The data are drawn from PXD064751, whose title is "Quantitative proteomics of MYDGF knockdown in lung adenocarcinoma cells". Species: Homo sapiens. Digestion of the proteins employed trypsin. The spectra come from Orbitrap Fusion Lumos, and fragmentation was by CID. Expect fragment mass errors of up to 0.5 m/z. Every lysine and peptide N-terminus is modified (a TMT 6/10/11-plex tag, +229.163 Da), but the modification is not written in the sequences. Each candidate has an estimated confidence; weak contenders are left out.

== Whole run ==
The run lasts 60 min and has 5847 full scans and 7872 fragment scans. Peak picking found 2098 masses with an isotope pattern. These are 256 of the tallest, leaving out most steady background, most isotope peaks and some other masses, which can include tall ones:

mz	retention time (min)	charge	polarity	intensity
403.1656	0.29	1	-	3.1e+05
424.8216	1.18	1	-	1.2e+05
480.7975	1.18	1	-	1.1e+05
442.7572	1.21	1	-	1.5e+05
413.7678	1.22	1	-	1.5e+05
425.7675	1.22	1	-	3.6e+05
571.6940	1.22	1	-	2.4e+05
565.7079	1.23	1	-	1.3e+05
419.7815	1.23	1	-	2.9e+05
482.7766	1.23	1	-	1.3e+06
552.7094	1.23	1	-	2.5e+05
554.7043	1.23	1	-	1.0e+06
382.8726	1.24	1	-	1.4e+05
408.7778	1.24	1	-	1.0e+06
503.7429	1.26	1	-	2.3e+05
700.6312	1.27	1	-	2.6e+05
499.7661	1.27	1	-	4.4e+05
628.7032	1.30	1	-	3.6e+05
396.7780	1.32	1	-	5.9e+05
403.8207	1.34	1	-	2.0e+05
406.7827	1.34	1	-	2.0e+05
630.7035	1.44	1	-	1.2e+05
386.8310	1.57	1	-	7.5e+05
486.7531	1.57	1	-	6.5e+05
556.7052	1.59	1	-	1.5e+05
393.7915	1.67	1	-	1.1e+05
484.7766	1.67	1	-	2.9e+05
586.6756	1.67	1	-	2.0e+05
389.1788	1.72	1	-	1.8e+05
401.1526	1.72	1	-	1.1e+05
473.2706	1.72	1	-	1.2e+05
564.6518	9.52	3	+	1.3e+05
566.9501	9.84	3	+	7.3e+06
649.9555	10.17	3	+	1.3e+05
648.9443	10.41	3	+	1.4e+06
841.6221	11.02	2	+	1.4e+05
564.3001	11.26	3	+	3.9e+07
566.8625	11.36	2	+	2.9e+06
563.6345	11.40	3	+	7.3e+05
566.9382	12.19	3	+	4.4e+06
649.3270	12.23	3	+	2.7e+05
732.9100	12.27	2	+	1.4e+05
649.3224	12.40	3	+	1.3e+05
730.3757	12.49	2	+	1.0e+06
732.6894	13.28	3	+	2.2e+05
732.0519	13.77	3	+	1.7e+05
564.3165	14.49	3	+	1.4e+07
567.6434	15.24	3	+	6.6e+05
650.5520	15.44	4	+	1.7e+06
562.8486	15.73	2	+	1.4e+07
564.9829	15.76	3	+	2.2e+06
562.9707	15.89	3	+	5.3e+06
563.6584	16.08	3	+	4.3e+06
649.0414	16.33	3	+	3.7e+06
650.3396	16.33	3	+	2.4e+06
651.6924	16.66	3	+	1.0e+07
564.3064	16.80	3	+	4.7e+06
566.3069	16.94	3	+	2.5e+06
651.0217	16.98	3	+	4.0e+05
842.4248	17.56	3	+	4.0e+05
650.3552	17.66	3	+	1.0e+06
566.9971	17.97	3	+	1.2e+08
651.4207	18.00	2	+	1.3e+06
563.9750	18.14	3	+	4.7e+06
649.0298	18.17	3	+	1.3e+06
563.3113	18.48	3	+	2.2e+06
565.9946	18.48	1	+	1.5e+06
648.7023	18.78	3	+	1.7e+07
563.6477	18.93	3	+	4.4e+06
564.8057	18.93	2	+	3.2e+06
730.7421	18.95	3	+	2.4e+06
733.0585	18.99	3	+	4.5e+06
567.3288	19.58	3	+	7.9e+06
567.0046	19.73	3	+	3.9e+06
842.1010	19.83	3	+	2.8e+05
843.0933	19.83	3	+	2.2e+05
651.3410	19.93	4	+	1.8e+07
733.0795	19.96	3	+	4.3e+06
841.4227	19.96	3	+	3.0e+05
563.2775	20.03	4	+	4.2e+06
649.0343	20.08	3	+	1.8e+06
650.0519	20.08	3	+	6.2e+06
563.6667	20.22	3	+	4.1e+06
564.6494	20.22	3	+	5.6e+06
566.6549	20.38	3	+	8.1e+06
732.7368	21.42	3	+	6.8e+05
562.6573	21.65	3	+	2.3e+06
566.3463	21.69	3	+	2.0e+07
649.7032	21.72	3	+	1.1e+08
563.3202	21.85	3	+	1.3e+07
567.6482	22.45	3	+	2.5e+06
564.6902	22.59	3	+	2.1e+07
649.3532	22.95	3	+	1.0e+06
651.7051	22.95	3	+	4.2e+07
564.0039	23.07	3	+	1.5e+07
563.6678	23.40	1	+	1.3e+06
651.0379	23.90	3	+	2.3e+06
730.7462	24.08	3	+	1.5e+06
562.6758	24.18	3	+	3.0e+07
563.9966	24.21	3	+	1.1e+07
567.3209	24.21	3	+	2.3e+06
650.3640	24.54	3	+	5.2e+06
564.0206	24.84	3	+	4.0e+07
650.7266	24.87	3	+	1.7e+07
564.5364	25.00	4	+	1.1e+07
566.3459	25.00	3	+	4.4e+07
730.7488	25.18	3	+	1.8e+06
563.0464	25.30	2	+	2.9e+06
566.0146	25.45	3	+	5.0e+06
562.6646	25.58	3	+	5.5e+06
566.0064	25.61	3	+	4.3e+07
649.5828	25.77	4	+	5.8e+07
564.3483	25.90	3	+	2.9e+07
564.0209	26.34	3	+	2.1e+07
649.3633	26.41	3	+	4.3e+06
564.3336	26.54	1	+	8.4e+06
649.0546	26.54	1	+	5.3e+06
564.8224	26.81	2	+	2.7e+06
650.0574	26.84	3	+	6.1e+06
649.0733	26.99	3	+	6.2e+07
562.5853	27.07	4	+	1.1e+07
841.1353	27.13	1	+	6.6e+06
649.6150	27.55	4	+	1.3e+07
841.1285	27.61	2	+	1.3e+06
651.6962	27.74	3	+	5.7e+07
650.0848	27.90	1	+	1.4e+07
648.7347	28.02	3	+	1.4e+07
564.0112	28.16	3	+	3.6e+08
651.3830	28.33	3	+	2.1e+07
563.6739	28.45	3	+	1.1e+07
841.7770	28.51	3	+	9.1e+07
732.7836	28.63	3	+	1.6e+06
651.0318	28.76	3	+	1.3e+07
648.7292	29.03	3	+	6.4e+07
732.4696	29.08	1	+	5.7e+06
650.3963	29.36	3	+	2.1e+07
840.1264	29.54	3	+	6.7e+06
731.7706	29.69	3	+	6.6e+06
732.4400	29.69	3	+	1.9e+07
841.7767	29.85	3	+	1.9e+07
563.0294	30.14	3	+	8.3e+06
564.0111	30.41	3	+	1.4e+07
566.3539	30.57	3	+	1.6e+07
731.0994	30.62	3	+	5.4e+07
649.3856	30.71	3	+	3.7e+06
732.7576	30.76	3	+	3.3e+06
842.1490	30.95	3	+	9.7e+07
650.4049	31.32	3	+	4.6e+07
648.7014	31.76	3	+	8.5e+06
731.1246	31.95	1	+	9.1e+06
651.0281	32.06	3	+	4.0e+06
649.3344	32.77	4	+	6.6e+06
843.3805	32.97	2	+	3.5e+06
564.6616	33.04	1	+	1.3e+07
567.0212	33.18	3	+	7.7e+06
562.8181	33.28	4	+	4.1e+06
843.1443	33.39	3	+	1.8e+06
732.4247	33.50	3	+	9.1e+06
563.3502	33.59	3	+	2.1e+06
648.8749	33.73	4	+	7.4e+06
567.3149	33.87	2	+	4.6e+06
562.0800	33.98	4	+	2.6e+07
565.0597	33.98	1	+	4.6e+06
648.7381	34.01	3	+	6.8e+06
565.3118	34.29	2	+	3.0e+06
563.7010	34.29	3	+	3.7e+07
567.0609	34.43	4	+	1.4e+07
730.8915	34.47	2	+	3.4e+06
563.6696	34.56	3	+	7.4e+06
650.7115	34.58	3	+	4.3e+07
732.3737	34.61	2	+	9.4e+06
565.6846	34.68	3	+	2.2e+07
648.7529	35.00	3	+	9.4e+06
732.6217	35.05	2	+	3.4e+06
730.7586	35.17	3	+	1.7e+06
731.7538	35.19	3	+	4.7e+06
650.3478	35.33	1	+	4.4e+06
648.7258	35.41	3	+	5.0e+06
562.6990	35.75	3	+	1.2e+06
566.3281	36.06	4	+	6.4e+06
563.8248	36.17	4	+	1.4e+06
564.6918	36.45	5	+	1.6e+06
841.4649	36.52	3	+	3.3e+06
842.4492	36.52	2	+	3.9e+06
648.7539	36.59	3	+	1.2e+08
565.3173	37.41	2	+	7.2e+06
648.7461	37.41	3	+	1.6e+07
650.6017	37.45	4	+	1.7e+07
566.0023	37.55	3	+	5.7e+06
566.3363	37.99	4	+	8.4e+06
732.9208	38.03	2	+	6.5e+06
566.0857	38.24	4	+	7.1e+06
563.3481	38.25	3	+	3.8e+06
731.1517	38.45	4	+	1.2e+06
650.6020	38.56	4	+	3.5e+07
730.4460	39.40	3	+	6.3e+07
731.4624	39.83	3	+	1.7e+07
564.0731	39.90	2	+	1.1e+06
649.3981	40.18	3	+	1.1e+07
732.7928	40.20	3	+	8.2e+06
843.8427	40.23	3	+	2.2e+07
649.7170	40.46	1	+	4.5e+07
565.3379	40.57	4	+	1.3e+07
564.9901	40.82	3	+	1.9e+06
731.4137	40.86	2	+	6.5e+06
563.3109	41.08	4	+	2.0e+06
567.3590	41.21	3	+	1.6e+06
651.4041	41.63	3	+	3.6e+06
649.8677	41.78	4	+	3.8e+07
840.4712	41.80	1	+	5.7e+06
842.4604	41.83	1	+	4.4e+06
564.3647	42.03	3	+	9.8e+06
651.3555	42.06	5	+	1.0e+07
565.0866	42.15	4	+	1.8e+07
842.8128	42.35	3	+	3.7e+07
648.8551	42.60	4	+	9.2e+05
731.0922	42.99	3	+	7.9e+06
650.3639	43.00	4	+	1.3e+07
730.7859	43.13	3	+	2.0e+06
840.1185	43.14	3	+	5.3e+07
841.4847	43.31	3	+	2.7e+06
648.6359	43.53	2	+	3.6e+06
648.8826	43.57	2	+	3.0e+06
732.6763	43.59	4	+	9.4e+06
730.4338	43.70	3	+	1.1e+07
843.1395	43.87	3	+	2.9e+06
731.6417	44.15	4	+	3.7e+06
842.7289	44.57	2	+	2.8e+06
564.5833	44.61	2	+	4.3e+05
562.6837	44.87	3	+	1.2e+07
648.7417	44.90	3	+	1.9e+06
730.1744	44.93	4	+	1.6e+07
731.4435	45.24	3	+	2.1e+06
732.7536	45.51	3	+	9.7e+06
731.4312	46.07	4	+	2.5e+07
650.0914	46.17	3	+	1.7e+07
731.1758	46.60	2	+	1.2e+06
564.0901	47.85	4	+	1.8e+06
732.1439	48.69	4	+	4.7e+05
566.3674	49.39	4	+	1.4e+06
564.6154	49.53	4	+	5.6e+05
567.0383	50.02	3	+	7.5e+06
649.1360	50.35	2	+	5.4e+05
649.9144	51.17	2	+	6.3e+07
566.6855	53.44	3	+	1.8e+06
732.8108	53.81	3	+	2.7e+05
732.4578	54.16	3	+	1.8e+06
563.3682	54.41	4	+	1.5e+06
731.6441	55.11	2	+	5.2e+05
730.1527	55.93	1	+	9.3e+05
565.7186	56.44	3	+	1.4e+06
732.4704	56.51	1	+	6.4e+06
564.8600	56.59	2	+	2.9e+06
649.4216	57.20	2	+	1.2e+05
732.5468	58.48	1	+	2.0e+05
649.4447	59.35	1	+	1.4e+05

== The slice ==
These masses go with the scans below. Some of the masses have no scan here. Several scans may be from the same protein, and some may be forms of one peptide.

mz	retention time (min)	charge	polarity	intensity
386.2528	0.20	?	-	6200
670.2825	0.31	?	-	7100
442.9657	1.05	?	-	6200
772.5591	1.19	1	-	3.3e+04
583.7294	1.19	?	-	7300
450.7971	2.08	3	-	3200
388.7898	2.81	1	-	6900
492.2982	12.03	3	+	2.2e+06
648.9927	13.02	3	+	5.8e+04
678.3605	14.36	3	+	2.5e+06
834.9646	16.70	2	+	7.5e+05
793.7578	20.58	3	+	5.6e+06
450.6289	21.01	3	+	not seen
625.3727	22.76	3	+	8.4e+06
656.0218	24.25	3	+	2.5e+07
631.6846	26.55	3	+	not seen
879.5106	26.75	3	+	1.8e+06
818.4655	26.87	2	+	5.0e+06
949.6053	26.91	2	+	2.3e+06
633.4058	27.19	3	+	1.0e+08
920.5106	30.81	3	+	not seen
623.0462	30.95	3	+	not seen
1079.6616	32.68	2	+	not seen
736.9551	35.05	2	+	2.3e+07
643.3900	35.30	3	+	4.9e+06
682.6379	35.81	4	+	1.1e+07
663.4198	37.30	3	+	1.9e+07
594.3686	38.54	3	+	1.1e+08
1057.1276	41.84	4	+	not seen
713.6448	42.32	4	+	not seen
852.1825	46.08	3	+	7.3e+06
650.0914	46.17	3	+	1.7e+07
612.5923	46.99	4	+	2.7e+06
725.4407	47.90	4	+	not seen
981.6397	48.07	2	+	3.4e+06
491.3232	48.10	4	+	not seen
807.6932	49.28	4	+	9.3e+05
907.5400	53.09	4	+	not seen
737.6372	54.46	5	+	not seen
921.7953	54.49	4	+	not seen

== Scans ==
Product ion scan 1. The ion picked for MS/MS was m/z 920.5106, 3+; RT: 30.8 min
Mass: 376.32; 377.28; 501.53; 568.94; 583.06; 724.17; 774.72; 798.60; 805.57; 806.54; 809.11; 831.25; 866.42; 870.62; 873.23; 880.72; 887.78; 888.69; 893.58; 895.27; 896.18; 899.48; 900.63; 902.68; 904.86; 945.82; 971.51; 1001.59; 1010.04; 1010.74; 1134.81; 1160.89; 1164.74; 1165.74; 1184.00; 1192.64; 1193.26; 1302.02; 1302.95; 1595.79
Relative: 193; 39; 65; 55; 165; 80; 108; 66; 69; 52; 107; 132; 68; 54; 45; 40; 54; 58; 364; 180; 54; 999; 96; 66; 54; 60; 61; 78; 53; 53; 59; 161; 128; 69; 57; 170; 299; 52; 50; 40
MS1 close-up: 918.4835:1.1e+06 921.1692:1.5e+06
Best candidate: FAKPVYPGQTLQTEM[+15.9949]W[+31.9898]K, probability 0.90
From: Peroxisomal multifunctional enzyme type 2 (HSD17B4, P51659)
Peak assignments:
* 376.32 = y1+
* 377.28 = b1+
* 501.53 = b5++
* 583.06 = b6++
* 724.17 = b9++
* 774.72 = b10++
* 798.60 = y11++
* 805.57 = b3+
* 831.25 = b11++
* 895.27 = b12++
* 902.68 = b4+
* 945.82 = b13++
* 971.51 = y5+
* 1010.04 = b14++
* 1164.74 = b6+
* 1165.74 = b6+ isotope
* 1192.64 = b16++ or y16++
* 1595.79 = y11+

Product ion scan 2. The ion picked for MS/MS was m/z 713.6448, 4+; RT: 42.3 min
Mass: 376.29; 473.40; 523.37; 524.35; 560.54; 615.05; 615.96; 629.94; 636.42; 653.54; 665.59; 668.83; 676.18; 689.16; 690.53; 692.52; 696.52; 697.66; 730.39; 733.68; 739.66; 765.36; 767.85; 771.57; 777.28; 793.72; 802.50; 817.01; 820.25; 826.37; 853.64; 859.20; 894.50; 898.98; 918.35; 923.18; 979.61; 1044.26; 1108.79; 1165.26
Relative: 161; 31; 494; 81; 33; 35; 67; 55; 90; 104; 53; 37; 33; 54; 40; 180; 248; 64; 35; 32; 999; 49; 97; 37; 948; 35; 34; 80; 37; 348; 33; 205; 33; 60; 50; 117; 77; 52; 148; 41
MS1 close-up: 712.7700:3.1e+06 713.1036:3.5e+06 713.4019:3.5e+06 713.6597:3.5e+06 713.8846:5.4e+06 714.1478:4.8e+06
Best candidate: EHLVDM[+15.9949]GITHGPAIQIEELFK, probability 0.90
From: Sterile alpha motif domain-containing protein 9 (SAMD9, Q5K651)
Peak assignments:
* 376.29 = y1+
* 523.37 = y2+
* 524.35 = y2+ isotope
* 636.42 = y3+
* 653.54 = b16+++
* 696.52 = b17+++
* 739.66 = b18+++
* 765.36 = y4+
* 777.28 = b19+++
* 802.50 = b13++
* 826.37 = b20+++
* 859.20 = b14++
* 894.50 = y5+
* 923.18 = b15++
* 979.61 = b16++
* 1044.26 = b17++
* 1108.79 = b18++
* 1165.26 = b19++

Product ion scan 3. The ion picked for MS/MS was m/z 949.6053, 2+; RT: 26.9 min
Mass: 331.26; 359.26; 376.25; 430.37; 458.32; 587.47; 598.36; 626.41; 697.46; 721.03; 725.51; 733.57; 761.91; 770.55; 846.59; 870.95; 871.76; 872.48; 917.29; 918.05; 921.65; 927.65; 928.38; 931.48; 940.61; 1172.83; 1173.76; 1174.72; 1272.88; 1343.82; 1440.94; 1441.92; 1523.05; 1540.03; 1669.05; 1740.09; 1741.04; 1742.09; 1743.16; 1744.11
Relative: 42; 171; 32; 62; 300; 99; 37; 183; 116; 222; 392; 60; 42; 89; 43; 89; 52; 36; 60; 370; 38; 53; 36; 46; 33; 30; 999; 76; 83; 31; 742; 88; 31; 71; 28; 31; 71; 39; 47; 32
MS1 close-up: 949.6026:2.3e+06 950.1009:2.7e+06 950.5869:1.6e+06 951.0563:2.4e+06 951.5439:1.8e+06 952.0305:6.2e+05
Best candidate: EVPAVPETLKK, probability 0.99
From: Large ribosomal subunit protein uL30 (RPL7, P18124)
Peak assignments:
* 331.26 = a1+
* 359.26 = b1+
* 376.25 = y1+
* 430.37 = a2+
* 458.32 = b2+
* 587.47 = y6++
* 598.36 = a4+
* 626.41 = b4+
* 697.46 = a5+
* 721.03 = y9++
* 725.51 = b5+
* 733.57 = y2+
* 770.55 = y10++
* 846.59 = y3+
* 940.61 = prec-H2O++
* 1173.76 = y6+
* 1174.72 = y6+ isotope
* 1272.88 = y7+
* 1343.82 = y8+
* 1440.94 = y9+
* 1441.92 = y9+ isotope
* 1540.03 = y10+

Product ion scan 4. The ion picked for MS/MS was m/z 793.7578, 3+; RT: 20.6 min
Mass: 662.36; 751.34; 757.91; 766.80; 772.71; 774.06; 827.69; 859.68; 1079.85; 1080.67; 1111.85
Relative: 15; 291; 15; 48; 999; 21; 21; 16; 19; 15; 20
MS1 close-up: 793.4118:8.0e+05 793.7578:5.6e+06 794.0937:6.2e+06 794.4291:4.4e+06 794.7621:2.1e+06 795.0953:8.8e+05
Best candidate: DM[+15.9949]TM[+15.9949]FVTASKDNTAK, probability 0.60
From: Eukaryotic translation initiation factor 3 subunit I (EIF3I, Q13347), if the peptide is right
Peak assignments: -

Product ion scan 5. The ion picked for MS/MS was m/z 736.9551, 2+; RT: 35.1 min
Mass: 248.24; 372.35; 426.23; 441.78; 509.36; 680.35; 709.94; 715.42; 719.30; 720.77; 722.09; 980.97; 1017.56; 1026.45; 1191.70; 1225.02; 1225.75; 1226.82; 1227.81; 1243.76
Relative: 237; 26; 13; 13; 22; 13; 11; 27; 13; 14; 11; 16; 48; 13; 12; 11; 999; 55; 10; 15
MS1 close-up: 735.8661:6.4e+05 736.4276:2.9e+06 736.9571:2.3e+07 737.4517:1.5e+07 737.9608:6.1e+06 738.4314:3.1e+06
Best candidate: none found

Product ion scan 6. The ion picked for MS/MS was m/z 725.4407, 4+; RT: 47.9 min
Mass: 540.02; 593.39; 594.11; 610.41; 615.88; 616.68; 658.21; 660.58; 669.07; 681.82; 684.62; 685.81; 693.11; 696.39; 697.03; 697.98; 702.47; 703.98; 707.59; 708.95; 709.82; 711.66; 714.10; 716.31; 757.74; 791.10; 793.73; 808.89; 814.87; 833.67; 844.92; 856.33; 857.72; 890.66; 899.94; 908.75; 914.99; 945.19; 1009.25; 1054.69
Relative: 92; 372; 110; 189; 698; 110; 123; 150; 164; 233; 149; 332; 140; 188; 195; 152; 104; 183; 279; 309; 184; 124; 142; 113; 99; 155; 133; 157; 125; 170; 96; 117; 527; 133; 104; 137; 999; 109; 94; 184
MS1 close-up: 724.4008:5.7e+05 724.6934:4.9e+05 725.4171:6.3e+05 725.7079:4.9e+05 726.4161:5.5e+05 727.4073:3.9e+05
Best candidate: VVKTALDAFGRIDVVVNNAGILR, probability 0.99
From: Peroxisomal multifunctional enzyme type 2 (HSD17B4, P51659)
Peak assignments:
* 593.39 = b7++
* 615.88 = b13+++
* 702.47 = b9++
* 857.72 = y16++ or y22+++
* 914.99 = y17++
* 1054.69 = y10+

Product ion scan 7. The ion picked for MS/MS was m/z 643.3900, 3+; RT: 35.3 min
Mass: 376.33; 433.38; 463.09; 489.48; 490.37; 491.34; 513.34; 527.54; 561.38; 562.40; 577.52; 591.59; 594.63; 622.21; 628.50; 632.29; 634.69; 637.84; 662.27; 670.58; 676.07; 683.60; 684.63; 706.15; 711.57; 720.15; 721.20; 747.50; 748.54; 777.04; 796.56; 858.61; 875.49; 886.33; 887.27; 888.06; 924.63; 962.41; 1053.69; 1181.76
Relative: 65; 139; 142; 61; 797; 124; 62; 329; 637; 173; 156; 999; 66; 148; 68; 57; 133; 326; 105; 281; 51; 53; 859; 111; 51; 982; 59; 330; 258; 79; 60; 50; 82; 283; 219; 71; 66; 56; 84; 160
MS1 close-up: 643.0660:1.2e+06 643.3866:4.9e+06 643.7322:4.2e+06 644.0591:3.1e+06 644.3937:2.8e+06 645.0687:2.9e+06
Best candidate: RLALLQEQWAGGK, probability 0.99
From: Steroid receptor RNA activator 1 (SRA1, Q9HD15)
Peak assignments:
* 376.33 = y1+
* 433.38 = y2+
* 463.09 = b6++
* 490.37 = y3+
* 491.34 = y3+ isotope
* 527.54 = b7++
* 561.38 = y4+
* 562.40 = y4+ isotope
* 591.59 = b8++
* 683.60 = b4+
* 684.63 = b9++
* 720.15 = b10++
* 747.50 = y5+
* 777.04 = b12++
* 796.56 = b5+
* 875.49 = y6+
* 924.63 = b6+
* 1053.69 = b7+
* 1181.76 = b8+

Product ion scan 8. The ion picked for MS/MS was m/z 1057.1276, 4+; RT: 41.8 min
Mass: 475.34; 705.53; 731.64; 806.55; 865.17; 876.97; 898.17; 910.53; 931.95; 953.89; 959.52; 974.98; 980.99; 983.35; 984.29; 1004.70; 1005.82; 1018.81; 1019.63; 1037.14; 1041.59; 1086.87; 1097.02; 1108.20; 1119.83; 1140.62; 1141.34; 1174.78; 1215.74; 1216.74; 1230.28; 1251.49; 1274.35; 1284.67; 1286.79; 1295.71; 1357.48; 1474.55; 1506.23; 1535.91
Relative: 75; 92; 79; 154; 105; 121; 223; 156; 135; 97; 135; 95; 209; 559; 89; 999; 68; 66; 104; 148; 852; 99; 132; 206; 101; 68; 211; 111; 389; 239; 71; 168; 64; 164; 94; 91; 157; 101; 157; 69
Best candidate: IGGIGTVPVGRVETGVLKPGM[+15.9949]VVTFAPVNVTTEVK, probability 0.90
From: Elongation factor 1-alpha 1 (EEF1A1, P68104) (or a close relative)
Peak assignments:
* 475.34 = y2+
* 705.53 = y4+
* 731.64 = b18+++
* 806.55 = y5+
* 865.17 = b22+++
* 898.17 = b23+++
* 980.99 = b25+++
* 1004.70 = b26+++
* 1019.63 = y7+
* 1097.02 = b18++
* 1174.78 = b31+++
* 1215.74 = y9+
* 1216.74 = y9+ isotope
* 1286.79 = y10+
* 1506.23 = b26++

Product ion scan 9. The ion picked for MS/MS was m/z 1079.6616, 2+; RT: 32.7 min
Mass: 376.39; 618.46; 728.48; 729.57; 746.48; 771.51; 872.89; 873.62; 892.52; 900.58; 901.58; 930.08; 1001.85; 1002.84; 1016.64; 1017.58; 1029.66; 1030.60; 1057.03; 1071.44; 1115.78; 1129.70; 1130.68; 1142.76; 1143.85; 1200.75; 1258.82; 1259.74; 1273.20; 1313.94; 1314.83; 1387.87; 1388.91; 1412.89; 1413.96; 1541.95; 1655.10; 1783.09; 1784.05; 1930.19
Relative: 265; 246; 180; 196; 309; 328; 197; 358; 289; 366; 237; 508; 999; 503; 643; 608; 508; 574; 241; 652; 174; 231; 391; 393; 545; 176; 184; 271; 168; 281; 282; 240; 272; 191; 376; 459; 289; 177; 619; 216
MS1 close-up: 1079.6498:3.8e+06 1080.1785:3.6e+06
Best candidate: ALKEEIGNVQLEK, probability 0.99
From: Kinectin (KTN1, Q86UP2)
Peak assignments:
* 376.39 = y1+
* 618.46 = y3+
* 728.48 = y4-H2O+
* 746.48 = y4+
* 771.51 = b3+
* 872.89 = y11++
* 900.58 = b4+
* 901.58 = b4+ isotope
* 1016.64 = y7+
* 1029.66 = b5+
* 1129.70 = y8+
* 1142.76 = b6+
* 1258.82 = y9+
* 1313.94 = b8+
* 1314.83 = b8+ isotope
* 1387.87 = y10+
* 1412.89 = b9+
* 1783.09 = b12+

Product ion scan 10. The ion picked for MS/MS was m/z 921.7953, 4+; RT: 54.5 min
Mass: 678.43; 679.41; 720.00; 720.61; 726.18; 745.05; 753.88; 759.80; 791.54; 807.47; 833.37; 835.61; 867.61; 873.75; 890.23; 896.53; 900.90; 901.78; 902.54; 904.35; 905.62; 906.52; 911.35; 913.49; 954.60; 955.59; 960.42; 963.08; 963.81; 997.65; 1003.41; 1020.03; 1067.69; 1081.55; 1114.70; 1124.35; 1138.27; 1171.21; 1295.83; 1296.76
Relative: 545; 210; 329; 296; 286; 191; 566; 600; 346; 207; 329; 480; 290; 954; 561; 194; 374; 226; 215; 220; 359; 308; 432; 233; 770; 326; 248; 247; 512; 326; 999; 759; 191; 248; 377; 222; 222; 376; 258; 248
Best candidate: LLFGPTVRLPDLIIFLHTLNNIFEPHVAVR, probability 0.90
From: Small ribosomal subunit protein uS2m (MRPS2, Q9Y399)
Peak assignments:
* 678.43 = y6+
* 679.41 = y6+ isotope
* 720.00 = b11++
* 726.18 = b17+++
* 759.80 = b18+++
* 807.47 = y7+
* 833.37 = b13++
* 835.61 = b20+++
* 954.60 = y8+
* 955.59 = y8+ isotope
* 963.08 = b15++
* 1020.03 = b16++
* 1067.69 = y9+
* 1295.83 = y11+
* 1296.76 = y11+ isotope

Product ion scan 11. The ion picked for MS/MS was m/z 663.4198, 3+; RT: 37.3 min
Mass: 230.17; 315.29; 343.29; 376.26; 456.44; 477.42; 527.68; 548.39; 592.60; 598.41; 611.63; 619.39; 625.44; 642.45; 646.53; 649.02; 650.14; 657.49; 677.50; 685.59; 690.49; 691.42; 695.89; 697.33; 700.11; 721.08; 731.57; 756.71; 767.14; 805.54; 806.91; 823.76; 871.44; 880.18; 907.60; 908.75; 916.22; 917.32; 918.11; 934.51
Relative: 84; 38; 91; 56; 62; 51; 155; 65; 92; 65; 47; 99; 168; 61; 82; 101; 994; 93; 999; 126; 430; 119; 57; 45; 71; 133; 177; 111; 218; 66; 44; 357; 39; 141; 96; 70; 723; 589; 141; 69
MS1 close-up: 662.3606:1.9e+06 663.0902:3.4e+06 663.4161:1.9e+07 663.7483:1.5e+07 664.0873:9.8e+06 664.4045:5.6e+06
Best candidate: LLAAVKEDAAATK, probability 0.99
From: Kinectin (KTN1, Q86UP2)
Peak assignments:
* 315.29 = a1+
* 343.29 = b1+
* 376.26 = y1+
* 456.44 = b2+
* 477.42 = y2+
* 527.68 = b6++ or b3+
* 548.39 = y3+
* 592.60 = b7++
* 598.41 = b4+
* 619.39 = y4+
* 646.53 = y8++
* 650.14 = b8++
* 657.49 = prec-H2O+++
* 685.59 = b9++
* 690.49 = y5+
* 691.42 = y5+ isotope
* 695.89 = y9++
* 697.33 = b5+
* 721.08 = b10++
* 731.57 = y10++
* 756.71 = b11++
* 767.14 = y11++
* 805.54 = y6+
* 806.91 = b12++
* 823.76 = y12++
* 934.51 = y7+

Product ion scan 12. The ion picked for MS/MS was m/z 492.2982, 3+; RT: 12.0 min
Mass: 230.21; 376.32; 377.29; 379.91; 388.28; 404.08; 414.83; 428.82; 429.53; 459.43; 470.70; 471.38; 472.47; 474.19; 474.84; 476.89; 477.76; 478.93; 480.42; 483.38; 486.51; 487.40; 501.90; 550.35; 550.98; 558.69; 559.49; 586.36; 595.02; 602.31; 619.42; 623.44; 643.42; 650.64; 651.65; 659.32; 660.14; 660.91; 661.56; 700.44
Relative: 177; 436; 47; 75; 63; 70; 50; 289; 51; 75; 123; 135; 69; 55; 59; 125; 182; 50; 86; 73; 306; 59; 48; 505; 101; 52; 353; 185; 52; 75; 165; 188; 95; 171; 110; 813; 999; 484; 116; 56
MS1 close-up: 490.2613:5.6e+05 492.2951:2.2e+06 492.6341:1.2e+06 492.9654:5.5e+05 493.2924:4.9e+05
Best candidate: GTVVGGRQDK, probability 0.99
From: E3 UFM1-protein ligase 1 (UFL1, O94874)
Peak assignments:
* 376.32 = y1+
* 377.29 = y1+ isotope
* 388.28 = b2+
* 428.82 = b7++
* 459.43 = a3+
* 486.51 = prec-H2O+++
* 550.35 = b9++
* 586.36 = b4+
* 595.02 = y9++
* 619.42 = y3+
* 643.42 = b5+
* 700.44 = b6+

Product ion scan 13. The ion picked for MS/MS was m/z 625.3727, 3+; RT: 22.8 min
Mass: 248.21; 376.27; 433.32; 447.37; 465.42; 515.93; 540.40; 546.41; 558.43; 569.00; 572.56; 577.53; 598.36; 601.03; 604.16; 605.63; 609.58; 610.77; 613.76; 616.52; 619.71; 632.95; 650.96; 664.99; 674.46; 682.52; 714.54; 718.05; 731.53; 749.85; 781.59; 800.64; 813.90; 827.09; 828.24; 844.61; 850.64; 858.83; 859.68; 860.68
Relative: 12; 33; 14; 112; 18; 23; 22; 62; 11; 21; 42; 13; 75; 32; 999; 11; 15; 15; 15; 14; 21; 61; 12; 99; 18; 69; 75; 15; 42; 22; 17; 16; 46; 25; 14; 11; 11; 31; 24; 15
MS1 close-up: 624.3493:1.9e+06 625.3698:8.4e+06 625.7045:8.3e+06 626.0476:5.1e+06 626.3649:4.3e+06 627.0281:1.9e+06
Best candidate: LRGM[+15.9949]PETLGQVAK, probability 0.99
From: TELO2-interacting protein 2 (TTI2, Q6NXR4)
Peak assignments:
* 376.27 = y1+
* 447.37 = y2+
* 515.93 = b7++
* 546.41 = y3+
* 572.56 = b8++
* 601.03 = b9++
* 664.99 = b10++
* 731.53 = y5+
* 844.61 = y6+

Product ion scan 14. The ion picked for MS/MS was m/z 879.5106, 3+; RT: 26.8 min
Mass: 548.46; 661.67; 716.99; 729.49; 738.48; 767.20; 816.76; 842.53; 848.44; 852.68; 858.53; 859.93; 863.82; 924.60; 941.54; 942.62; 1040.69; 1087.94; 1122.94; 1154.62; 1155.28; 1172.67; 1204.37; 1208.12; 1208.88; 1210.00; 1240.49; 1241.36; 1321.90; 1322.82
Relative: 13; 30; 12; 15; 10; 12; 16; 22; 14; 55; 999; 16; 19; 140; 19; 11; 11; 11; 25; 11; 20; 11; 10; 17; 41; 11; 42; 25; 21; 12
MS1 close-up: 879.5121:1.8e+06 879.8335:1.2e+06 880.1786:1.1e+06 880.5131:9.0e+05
Best candidate: VSQGQLVVM[+15.9949]QPEKFQSK, probability 0.99
From: Protein disulfide-isomerase A4 (PDIA4, P13667)
Peak assignments:
* 661.67 = y7++
* 842.53 = b6+
* 924.60 = b7-NH3+
* 1040.69 = b8+
* 1321.90 = y7+
* 1322.82 = y7+ isotope

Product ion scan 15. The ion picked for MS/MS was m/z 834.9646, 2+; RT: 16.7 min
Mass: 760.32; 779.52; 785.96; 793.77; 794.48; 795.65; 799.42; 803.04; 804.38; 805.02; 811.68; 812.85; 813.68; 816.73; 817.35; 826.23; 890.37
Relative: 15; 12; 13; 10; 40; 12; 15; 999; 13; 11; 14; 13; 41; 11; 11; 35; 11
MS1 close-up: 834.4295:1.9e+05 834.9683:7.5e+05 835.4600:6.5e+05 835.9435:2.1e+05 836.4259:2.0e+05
Best candidate: VERM[+15.9949]EQFQK, probability 0.60
From: Hsp90 co-chaperone Cdc37 (CDC37, Q16543), if the peptide is right
Peak assignments:
* 826.23 = prec-H2O++

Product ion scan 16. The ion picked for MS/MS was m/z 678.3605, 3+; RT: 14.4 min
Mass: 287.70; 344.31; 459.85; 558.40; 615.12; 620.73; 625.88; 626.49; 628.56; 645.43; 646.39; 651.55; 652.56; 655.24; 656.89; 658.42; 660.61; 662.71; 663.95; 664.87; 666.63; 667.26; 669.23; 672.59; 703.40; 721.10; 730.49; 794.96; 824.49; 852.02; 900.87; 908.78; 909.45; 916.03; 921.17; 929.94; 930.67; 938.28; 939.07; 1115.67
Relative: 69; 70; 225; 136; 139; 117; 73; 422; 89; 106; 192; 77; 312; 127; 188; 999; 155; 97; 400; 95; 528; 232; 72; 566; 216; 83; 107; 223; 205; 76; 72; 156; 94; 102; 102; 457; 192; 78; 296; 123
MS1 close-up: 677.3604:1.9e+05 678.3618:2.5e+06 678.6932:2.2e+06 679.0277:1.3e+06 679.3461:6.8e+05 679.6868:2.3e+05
Best candidate: RLQ[+0.9840]SIGTENTEENRR, probability 0.85
From: Fructose-bisphosphate aldolase A (ALDOA, P04075)
Peak assignments:
* 287.70 = y4++
* 459.85 = y7++
* 558.40 = b8++
* 628.56 = b3+
* 656.89 = b10-H2O++
* 672.59 = prec-H2O+++
* 703.40 = y5+ or y12++
* 730.49 = b11++
* 794.96 = b12++
* 824.49 = y14++
* 852.02 = b13++
* 921.17 = b14-H2O++
* 929.94 = b14++
* 1115.67 = b8+

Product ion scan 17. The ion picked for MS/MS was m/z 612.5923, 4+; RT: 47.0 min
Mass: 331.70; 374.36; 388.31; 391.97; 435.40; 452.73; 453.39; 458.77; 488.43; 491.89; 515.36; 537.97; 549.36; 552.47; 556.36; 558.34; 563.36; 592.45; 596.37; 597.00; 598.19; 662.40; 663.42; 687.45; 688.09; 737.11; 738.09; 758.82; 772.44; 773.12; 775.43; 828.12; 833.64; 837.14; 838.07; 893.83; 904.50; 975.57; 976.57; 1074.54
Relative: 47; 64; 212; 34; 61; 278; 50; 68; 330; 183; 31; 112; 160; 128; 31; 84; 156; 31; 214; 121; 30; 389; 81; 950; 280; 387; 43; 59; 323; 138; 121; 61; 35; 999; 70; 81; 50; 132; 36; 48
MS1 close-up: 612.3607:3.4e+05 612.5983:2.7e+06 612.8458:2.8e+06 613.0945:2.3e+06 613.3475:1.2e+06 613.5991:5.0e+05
Best candidate: ADM[+15.9949]VIEAVFEDLSLKHR, probability 0.99
From: Trifunctional enzyme subunit alpha, mitochondrial (HADHA, P40939)
Peak assignments:
* 388.31 = a2+ or b5++
* 391.97 = y4++
* 435.40 = y5++
* 452.73 = b6++ or y9-H2O+++
* 458.77 = y9+++
* 488.43 = b7++
* 491.89 = y10+++ or y6++
* 537.97 = b8++
* 549.36 = y7++
* 558.34 = y12+++
* 563.36 = b3+
* 596.37 = y13+++
* 662.40 = b4+
* 663.42 = b4+ isotope
* 687.45 = y9++
* 737.11 = y10++
* 772.44 = y11++
* 775.43 = b5+
* 828.12 = y12-H2O++
* 833.64 = b13++
* 837.14 = y12++
* 893.83 = y13++
* 904.50 = b6+
* 975.57 = b7+
* 976.57 = b7+ isotope
* 1074.54 = b8+

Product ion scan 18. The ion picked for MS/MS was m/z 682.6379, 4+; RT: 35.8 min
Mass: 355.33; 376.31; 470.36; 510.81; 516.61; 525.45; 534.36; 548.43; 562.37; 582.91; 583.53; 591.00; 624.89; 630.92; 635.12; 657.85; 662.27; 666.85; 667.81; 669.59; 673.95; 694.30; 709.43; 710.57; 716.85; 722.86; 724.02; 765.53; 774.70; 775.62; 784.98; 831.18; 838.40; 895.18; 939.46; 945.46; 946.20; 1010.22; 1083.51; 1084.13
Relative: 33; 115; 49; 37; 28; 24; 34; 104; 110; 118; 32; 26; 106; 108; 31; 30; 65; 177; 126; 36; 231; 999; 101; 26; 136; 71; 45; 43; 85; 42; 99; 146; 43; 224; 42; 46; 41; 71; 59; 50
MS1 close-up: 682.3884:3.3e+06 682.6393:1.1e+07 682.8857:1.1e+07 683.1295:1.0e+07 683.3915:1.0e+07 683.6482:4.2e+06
Against scan 1, this peptide measures about 31.99 Da lighter. The peaks in common include scan 1's b6++, b10++, b11++, b12++, b14++ and y1+. Shifted by that mass: scan 1's y5+ to 939.46.
Best candidate: FAKPVYPGQTLQTEM[+15.9949]WK, probability 0.99
From: Peroxisomal multifunctional enzyme type 2 (HSD17B4, P51659)
Peak assignments:
* 355.33 = y3++
* 376.31 = y1+
* 470.36 = y5++
* 534.36 = y6++
* 562.37 = y2+
* 582.91 = b6++
* 591.00 = y7++
* 709.43 = y3+
* 710.57 = y3+ isotope
* 765.53 = b10-H2O++
* 774.70 = b10++
* 831.18 = b11++
* 838.40 = y4+
* 895.18 = b12++
* 939.46 = y5+
* 1010.22 = b14++
* 1083.51 = b15++

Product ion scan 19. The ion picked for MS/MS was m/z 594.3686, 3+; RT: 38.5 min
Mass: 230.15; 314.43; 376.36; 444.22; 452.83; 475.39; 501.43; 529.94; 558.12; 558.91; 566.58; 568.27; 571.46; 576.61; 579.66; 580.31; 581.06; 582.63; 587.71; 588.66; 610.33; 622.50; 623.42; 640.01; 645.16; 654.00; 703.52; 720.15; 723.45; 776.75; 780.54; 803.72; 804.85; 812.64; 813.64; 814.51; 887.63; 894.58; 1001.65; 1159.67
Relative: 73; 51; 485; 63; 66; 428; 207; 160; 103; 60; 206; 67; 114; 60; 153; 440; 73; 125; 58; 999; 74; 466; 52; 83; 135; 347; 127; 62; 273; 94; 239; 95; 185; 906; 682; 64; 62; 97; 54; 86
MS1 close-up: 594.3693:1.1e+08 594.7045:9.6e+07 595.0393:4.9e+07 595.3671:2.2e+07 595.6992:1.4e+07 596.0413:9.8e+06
Best candidate: LRQIFNGTFVK, probability 0.99
From: Large ribosomal subunit protein uL30 (RPL7, P18124)
Peak assignments:
* 314.43 = b3++
* 376.36 = y1+
* 444.22 = b5++
* 475.39 = y2+
* 501.43 = b6++
* 529.94 = b7++
* 571.46 = b8-H2O++
* 580.31 = b8++
* 588.66 = prec-H2O+++
* 622.50 = y3+
* 623.42 = y3+ isotope
* 645.16 = b9-H2O++
* 654.00 = b9++
* 703.52 = b10++
* 720.15 = y10++
* 723.45 = y4+
* 780.54 = y5+
* 887.63 = b5+
* 894.58 = y6+
* 1001.65 = b6+
* 1159.67 = b8+

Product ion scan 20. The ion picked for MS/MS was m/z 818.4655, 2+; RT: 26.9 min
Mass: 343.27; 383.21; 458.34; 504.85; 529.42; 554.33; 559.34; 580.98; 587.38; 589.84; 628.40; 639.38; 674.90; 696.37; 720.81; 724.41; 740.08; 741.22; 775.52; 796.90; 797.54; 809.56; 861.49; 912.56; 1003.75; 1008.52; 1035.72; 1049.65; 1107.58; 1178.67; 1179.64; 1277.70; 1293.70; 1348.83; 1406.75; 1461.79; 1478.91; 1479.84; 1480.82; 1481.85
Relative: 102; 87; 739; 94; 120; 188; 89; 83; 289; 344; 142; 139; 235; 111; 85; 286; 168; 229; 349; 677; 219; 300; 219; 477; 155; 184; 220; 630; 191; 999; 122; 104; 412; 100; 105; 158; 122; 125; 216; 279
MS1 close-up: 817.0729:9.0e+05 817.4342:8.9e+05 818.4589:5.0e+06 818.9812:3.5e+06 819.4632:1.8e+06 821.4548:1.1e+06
Best candidate: IDEHHFVAVALR, probability 0.99
From: L-aminoadipate-semialdehyde dehydrogenase-phosphopantetheinyl transferase (AASDHPPT, Q9NRN7)
Peak assignments:
* 343.27 = b1+
* 458.34 = y4+ or b2+
* 504.85 = b6++
* 529.42 = y5+
* 554.33 = b7++
* 559.34 = a3+
* 580.98 = y10-H2O++ or b8-H2O++
* 587.38 = b3+
* 589.84 = y10++ or b8++
* 628.40 = y6+
* 639.38 = b9++
* 674.90 = b10++
* 696.37 = a4+
* 724.41 = b4+
* 775.52 = y7+
* 809.56 = prec-H2O++
* 861.49 = b5+
* 912.56 = y8+
* 1008.52 = b6+
* 1049.65 = y9+
* 1107.58 = b7+
* 1178.67 = y10+
* 1179.64 = y10+ isotope
* 1277.70 = b9+
* 1293.70 = y11+
* 1348.83 = b10+
* 1461.79 = b11+

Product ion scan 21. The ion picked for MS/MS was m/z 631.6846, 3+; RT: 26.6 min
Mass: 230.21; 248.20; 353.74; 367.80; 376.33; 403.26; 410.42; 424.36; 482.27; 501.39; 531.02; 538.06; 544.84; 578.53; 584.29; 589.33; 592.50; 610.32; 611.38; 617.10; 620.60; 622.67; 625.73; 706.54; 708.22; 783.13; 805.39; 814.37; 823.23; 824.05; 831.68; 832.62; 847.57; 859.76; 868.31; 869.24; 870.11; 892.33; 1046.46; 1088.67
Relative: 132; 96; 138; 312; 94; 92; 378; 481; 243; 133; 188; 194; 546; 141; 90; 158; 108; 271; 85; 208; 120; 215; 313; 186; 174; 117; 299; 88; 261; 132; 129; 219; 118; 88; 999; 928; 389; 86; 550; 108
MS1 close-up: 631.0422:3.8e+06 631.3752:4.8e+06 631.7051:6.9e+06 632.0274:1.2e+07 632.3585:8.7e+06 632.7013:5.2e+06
Best candidate: FKIPGSPPESM[+31.9898]GR, probability 0.85
From: Rab GDP dissociation inhibitor beta (GDI2, P50395)
Peak assignments:
* 367.80 = b2++
* 403.26 = y7++
* 424.36 = b3++
* 482.27 = y4+
* 501.39 = b5++
* 544.84 = b6++
* 625.73 = prec-H2O+++
* 706.54 = b9++ or a2+
* 708.22 = y6+
* 805.39 = y7+
* 831.68 = b11++
* 847.57 = b3+
* 892.33 = y8+
* 1046.46 = y10+
* 1088.67 = b6+

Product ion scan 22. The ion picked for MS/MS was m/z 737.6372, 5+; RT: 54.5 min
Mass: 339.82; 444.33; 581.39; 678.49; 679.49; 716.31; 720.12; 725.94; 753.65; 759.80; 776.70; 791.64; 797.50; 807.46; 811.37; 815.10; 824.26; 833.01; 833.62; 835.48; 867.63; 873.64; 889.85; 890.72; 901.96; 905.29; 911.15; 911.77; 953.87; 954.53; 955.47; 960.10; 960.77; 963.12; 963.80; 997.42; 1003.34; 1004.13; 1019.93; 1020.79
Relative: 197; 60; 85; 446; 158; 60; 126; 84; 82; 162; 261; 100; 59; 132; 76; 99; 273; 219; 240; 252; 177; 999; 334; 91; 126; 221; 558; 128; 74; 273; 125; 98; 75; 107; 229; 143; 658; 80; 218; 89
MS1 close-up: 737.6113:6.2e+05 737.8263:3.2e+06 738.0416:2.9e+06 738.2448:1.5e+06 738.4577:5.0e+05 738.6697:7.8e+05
The same neutral mass as scan 10, at another charge and at about the same time. The peaks in common include that scan's b15++, b16++, b17+++, b18+++, b20+++, y6+, y7+ and y8+.
Best candidate: LLFGPTVRLPDLIIFLHTLNNIFEPHVAVR, probability 0.99
From: Small ribosomal subunit protein uS2m (MRPS2, Q9Y399)
Peak assignments:
* 339.82 = y6++
* 444.33 = y4+
* 581.39 = y5+
* 678.49 = y6+
* 679.49 = y6+ isotope
* 725.94 = b17+++
* 759.80 = b18+++
* 776.70 = b12++
* 797.50 = b19+++
* 807.46 = y7+
* 833.01 = b13++
* 835.48 = b20+++
* 873.64 = b21+++
* 889.85 = b14++
* 911.15 = b22+++
* 954.53 = y8+
* 955.47 = y8+ isotope
* 960.10 = b23+++
* 963.12 = b15++
* 1019.93 = b16++

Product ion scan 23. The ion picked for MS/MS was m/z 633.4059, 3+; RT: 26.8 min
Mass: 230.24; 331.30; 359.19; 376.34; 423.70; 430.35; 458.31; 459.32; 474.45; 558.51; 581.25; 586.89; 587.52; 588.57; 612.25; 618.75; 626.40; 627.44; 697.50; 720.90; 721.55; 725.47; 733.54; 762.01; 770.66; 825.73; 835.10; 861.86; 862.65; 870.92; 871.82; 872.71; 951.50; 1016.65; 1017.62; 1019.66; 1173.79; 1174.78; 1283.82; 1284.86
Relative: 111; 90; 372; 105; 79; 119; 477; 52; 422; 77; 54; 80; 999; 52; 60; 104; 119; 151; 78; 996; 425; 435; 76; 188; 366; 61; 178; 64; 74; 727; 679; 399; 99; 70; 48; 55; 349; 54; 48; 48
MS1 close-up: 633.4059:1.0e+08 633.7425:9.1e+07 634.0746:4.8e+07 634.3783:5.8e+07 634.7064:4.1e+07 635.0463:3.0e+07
The same neutral mass as scan 3, at another charge and at about the same time. Recurring here: scan 3's b4+, b5+, y1+, y2+, y6+, y6++, y9++ and y10++.
Best candidate: EVPAVPETLKK, probability 0.99
From: Large ribosomal subunit protein uL30 (RPL7, P18124)
Peak assignments:
* 331.30 = a1+
* 359.19 = b1+
* 376.34 = y1+
* 423.70 = y3++
* 430.35 = a2+
* 458.31 = b2+
* 459.32 = b2+ isotope
* 474.45 = y4++
* 587.52 = y6++
* 626.40 = b4+
* 627.44 = prec-H2O+++
* 697.50 = a5+
* 720.90 = y9++
* 725.47 = b5+
* 733.54 = y2+
* 770.66 = y10++
* 951.50 = b7+
* 1173.79 = y6+
* 1174.78 = y6+ isotope

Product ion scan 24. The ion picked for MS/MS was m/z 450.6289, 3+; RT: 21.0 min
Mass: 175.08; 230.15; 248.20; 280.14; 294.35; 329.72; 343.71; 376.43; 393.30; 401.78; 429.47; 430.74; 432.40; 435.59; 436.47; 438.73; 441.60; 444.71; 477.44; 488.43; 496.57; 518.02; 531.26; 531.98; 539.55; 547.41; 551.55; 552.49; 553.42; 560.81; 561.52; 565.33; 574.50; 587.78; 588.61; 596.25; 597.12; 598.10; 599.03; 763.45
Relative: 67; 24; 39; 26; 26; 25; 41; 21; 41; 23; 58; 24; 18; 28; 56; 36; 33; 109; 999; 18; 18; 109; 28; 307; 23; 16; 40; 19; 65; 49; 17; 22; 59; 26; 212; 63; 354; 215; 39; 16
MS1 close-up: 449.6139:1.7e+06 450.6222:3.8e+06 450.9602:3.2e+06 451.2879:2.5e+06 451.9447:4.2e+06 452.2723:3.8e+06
Best candidate: KVVNYIR, probability 0.90
From: TELO2-interacting protein 2 (TTI2, Q6NXR4)
Peak assignments:
* 175.08 = y1+
* 294.35 = b1++
* 393.30 = b3++
* 444.71 = prec-H2O+++
* 531.98 = b5++
* 565.33 = y4+
* 588.61 = b6++
* 763.45 = y6+

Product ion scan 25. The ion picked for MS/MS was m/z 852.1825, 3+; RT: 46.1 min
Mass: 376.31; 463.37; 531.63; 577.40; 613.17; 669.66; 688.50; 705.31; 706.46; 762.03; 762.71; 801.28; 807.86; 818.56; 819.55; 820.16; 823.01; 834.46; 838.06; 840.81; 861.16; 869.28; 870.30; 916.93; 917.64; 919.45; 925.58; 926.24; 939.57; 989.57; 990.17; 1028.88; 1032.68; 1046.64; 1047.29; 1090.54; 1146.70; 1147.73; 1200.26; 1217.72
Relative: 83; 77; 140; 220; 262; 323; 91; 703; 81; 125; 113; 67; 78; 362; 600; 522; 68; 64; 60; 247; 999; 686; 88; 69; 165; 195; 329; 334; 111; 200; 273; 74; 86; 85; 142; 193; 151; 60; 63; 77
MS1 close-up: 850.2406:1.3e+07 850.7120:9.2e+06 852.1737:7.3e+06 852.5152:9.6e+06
Best candidate: KLTFLYLANDVIQNSK, probability 0.99
From: Regulation of nuclear pre-mRNA domain-containing protein 1B (RPRD1B, Q9NQG5) (or a close relative)
Peak assignments:
* 376.31 = y1+
* 463.37 = y2+
* 531.63 = b5++
* 577.40 = y3+
* 613.17 = b6++
* 669.66 = b7++
* 688.50 = y4-NH3+
* 705.31 = b8++
* 762.03 = b9++
* 818.56 = y5+
* 819.55 = b10++
* 869.28 = b11++
* 917.64 = y6+
* 925.58 = b12++
* 989.57 = b13++
* 1032.68 = y7+
* 1046.64 = b14++
* 1090.54 = b15++
* 1146.70 = y8+
* 1147.73 = y8+ isotope
* 1217.72 = y9+

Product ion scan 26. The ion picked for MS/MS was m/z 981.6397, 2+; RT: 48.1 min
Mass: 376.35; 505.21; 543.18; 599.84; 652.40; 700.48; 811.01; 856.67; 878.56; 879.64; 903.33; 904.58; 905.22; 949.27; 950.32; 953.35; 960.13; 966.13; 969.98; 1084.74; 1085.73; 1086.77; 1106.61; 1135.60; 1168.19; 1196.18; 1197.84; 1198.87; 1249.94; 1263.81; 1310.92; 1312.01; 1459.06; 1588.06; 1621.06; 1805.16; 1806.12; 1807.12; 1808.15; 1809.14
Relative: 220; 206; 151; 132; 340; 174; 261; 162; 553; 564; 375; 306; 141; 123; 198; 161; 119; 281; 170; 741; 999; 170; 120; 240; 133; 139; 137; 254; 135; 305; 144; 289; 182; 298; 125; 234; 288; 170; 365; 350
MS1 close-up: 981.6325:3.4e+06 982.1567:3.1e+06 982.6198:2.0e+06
Best candidate: LKGVIDLIFEK, probability 0.99
From: Eukaryotic translation initiation factor 4 gamma 1 (EIF4G1, Q04637)
Peak assignments:
* 376.35 = y1+
* 505.21 = y2+
* 652.40 = y3+
* 700.48 = b2+
* 811.01 = y10++
* 856.67 = b4+
* 878.56 = y5+
* 1084.74 = b6+
* 1106.61 = y7+
* 1197.84 = b7+
* 1310.92 = b8+

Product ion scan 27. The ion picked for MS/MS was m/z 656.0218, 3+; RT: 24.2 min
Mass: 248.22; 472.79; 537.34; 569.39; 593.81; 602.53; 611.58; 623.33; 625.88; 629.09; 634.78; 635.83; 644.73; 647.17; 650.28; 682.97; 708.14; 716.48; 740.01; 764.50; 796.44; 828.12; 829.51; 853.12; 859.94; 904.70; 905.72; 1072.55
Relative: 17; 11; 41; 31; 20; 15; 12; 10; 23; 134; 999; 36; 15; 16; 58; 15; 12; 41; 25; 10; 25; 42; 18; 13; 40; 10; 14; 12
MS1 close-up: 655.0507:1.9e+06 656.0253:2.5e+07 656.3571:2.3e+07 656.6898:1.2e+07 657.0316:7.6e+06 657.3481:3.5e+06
Best candidate: no peptide assigned

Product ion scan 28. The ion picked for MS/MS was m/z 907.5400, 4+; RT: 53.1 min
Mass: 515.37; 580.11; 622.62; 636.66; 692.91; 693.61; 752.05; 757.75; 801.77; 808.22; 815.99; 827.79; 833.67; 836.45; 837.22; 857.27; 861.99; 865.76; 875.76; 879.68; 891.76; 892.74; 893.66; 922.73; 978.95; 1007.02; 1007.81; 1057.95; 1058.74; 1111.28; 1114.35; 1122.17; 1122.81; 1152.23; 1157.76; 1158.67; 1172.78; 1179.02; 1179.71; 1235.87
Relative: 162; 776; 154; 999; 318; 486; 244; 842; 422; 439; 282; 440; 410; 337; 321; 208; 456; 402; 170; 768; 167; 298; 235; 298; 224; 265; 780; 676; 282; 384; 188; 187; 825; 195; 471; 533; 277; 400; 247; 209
Best candidate: LKTVEELLETGLIQVATKEEELNAIR, probability 0.90
From: Kinectin (KTN1, Q86UP2)
Peak assignments:
* 515.37 = b5++
* 580.11 = b6++
* 636.66 = b7++
* 692.91 = b8++
* 752.05 = y11++
* 757.75 = b9++
* 801.77 = b3+ or y12++
* 808.22 = b10++
* 836.45 = b11++
* 865.76 = y13++
* 978.95 = y15++
* 1007.02 = y16++
* 1057.95 = y17++
* 1122.17 = y18++
* 1158.67 = b6+
* 1179.02 = y19++

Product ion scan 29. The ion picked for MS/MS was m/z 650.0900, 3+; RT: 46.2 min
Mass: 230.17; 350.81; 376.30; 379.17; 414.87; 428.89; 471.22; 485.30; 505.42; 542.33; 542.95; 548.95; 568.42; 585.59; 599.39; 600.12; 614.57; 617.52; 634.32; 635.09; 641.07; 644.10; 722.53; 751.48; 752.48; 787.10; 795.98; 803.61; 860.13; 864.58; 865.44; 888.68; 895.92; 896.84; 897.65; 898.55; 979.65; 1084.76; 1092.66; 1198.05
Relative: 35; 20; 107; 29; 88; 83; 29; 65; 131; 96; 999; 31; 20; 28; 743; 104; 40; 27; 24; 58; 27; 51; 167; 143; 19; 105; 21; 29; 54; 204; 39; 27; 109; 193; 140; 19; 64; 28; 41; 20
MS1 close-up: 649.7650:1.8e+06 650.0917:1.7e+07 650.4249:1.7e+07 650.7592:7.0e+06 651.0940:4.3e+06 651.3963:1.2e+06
Best candidate: LKGVIDLVFEK, probability 0.99
From: Eukaryotic translation initiation factor 4 gamma 3 (EIF4G3, O43432)
Peak assignments:
* 376.30 = y1+
* 428.89 = b4++
* 485.30 = b5++
* 505.42 = y2+
* 542.95 = b6++
* 599.39 = b7++
* 634.32 = y3-H2O+
* 644.10 = prec-H2O+++
* 722.53 = b9++
* 751.48 = y4+
* 752.48 = y4+ isotope
* 787.10 = b10++
* 803.61 = y10++
* 864.58 = y5+
* 865.44 = y5+ isotope
* 979.65 = y6+
* 1084.76 = b6+
* 1092.66 = y7+

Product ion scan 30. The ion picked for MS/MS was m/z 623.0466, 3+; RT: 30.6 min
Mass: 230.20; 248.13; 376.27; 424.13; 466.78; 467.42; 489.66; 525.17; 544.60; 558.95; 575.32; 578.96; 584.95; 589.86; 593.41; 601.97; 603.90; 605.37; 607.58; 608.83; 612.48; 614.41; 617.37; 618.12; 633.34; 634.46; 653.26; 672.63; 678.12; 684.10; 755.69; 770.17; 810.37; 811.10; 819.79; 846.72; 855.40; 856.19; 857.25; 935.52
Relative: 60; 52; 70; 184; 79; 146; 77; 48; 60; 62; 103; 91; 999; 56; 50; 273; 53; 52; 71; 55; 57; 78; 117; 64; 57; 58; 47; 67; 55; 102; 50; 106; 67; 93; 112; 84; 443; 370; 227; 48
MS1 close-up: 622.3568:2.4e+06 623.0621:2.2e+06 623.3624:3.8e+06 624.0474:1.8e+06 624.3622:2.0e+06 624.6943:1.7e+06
Best candidate: no confident match

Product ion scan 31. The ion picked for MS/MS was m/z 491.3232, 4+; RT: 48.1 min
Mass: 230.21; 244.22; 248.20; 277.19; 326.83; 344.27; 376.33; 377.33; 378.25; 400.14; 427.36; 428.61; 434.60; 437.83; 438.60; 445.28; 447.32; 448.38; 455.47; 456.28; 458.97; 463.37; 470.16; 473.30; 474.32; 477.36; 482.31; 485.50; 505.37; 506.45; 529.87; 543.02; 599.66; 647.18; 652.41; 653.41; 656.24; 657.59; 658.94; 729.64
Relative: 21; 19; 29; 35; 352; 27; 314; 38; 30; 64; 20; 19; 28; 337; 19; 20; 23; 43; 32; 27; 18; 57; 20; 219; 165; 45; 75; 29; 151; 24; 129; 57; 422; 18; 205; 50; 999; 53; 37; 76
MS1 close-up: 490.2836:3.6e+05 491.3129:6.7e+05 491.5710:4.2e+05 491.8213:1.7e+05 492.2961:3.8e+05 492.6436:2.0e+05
Same neutral mass as scan 26, in a different charge state and at about the same time. The peaks in common include that scan's y1+, y2+ and y3+.
Best candidate: LKGVIDLIFEK, probability 0.99
From: Eukaryotic translation initiation factor 4 gamma 1 (EIF4G1, Q04637)
Peak assignments:
* 326.83 = y3++
* 376.33 = y1+
* 377.33 = y1+ isotope
* 485.50 = b5++
* 505.37 = y2+
* 506.45 = y2+ isotope
* 543.02 = b6++
* 599.66 = b7++
* 652.41 = y3+
* 653.41 = y3+ isotope
* 656.24 = b8++

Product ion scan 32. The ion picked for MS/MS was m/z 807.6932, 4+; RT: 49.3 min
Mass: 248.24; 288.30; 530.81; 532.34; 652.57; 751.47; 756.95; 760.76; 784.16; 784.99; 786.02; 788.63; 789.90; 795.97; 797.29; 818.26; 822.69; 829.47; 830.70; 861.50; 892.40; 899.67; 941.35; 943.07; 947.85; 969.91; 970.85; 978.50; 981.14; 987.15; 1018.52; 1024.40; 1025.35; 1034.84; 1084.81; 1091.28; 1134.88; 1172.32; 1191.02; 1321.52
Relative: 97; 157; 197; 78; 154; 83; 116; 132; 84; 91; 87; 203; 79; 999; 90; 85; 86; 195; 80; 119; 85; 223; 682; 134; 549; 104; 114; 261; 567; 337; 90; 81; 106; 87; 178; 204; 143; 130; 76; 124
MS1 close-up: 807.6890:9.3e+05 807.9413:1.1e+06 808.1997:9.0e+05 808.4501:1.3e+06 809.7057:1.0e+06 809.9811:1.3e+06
Best candidate: KPGGFDISLFYRDIISIAEDEDLR, probability 0.99
From: X-ray repair cross-complementing protein 6 (XRCC6, P12956)
Peak assignments:
* 288.30 = y2+
* 530.81 = b6++
* 532.34 = y4+
* 652.57 = b13+++
* 756.95 = b16+++
* 818.26 = b18+++
* 829.47 = y7-H2O+
* 861.50 = b19+++
* 899.67 = b20+++
* 978.50 = b13++
* 981.14 = b22+++
* 1034.84 = b14++
* 1084.81 = y18++
* 1091.28 = b15++
* 1134.88 = b16++
* 1191.02 = b17++
* 1321.52 = y23++

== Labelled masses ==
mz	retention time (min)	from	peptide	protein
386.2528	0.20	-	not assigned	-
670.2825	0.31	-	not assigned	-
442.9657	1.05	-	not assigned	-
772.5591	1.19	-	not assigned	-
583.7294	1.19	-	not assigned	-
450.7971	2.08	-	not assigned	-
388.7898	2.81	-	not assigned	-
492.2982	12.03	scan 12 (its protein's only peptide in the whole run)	GTVVGGRQDK	UFL1 (rests on one peptide)
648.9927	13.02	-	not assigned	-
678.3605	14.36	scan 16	RLQ[+0.9840]SIGTENTEENRR	ALDOA
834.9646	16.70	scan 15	VERM[+15.9949]EQFQK (uncertain)	CDC37, if the peptide is right
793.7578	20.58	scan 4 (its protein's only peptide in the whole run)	DM[+15.9949]TM[+15.9949]FVTASKDNTAK (uncertain)	EIF3I, if the peptide is right (rests on one peptide)
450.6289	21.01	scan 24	KVVNYIR	TTI2
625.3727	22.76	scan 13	LRGM[+15.9949]PETLGQVAK	TTI2
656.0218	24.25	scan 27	not assigned	-
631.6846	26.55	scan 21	FKIPGSPPESM[+31.9898]GR	GDI2
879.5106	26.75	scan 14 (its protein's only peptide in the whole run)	VSQGQLVVM[+15.9949]QPEKFQSK	PDIA4 (rests on one peptide)
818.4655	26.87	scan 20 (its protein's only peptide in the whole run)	IDEHHFVAVALR	AASDHPPT (rests on one peptide)
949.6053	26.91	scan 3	EVPAVPETLKK	RPL7
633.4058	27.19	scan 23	EVPAVPETLKK	RPL7
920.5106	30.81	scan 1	FAKPVYPGQTLQTEM[+15.9949]W[+31.9898]K	HSD17B4
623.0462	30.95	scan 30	not assigned	-
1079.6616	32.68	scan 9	ALKEEIGNVQLEK	KTN1
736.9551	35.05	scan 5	not assigned	-
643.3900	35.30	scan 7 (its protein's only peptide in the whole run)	RLALLQEQWAGGK	SRA1 (rests on one peptide)
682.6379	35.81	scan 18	FAKPVYPGQTLQTEM[+15.9949]WK	HSD17B4
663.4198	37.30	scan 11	LLAAVKEDAAATK	KTN1
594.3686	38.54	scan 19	LRQIFNGTFVK	RPL7
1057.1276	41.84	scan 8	IGGIGTVPVGRVETGVLKPGM[+15.9949]VVTFAPVNVTTEVK	EEF1A1 (or a close relative)
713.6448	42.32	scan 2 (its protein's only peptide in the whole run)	EHLVDM[+15.9949]GITHGPAIQIEELFK	SAMD9 (rests on one peptide)
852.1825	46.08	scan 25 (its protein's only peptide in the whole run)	KLTFLYLANDVIQNSK	RPRD1B (or a close relative) (rests on one peptide)
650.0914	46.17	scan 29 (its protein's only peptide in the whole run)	LKGVIDLVFEK	EIF4G3 (rests on one peptide)
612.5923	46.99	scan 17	ADM[+15.9949]VIEAVFEDLSLKHR	HADHA
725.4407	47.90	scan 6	VVKTALDAFGRIDVVVNNAGILR	HSD17B4
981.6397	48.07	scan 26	LKGVIDLIFEK	EIF4G1
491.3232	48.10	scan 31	LKGVIDLIFEK	EIF4G1
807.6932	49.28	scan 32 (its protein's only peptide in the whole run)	KPGGFDISLFYRDIISIAEDEDLR	XRCC6 (rests on one peptide)
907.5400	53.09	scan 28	LKTVEELLETGLIQVATKEEELNAIR	KTN1
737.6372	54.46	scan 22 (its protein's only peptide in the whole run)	LLFGPTVRLPDLIIFLHTLNNIFEPHVAVR	MRPS2 (rests on one peptide)
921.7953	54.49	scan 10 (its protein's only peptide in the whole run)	LLFGPTVRLPDLIIFLHTLNNIFEPHVAVR	MRPS2 (rests on one peptide)

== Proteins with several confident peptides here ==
- Scans 1, 6 and 18: 2 peptides of Peroxisomal multifunctional enzyme type 2 (HSD17B4, P51659). These scans cover residues 82-104 and 563-579 of its 736 residues.
- Scans 3, 19 and 23: 2 peptides of Large ribosomal subunit protein uL30 (RPL7, P18124). These scans cover residues 10-20 and 114-124 of its 248 residues.
- Scans 9, 11 and 28: 3 peptides of Kinectin (KTN1, Q86UP2). These scans cover residues 340-352, 744-769 and 840-852 of its 1357 residues.
- Scans 13 and 24: 2 peptides of TELO2-interacting protein 2 (TTI2, Q6NXR4). These scans cover residues 75-87 and 488-494 of its 508 residues.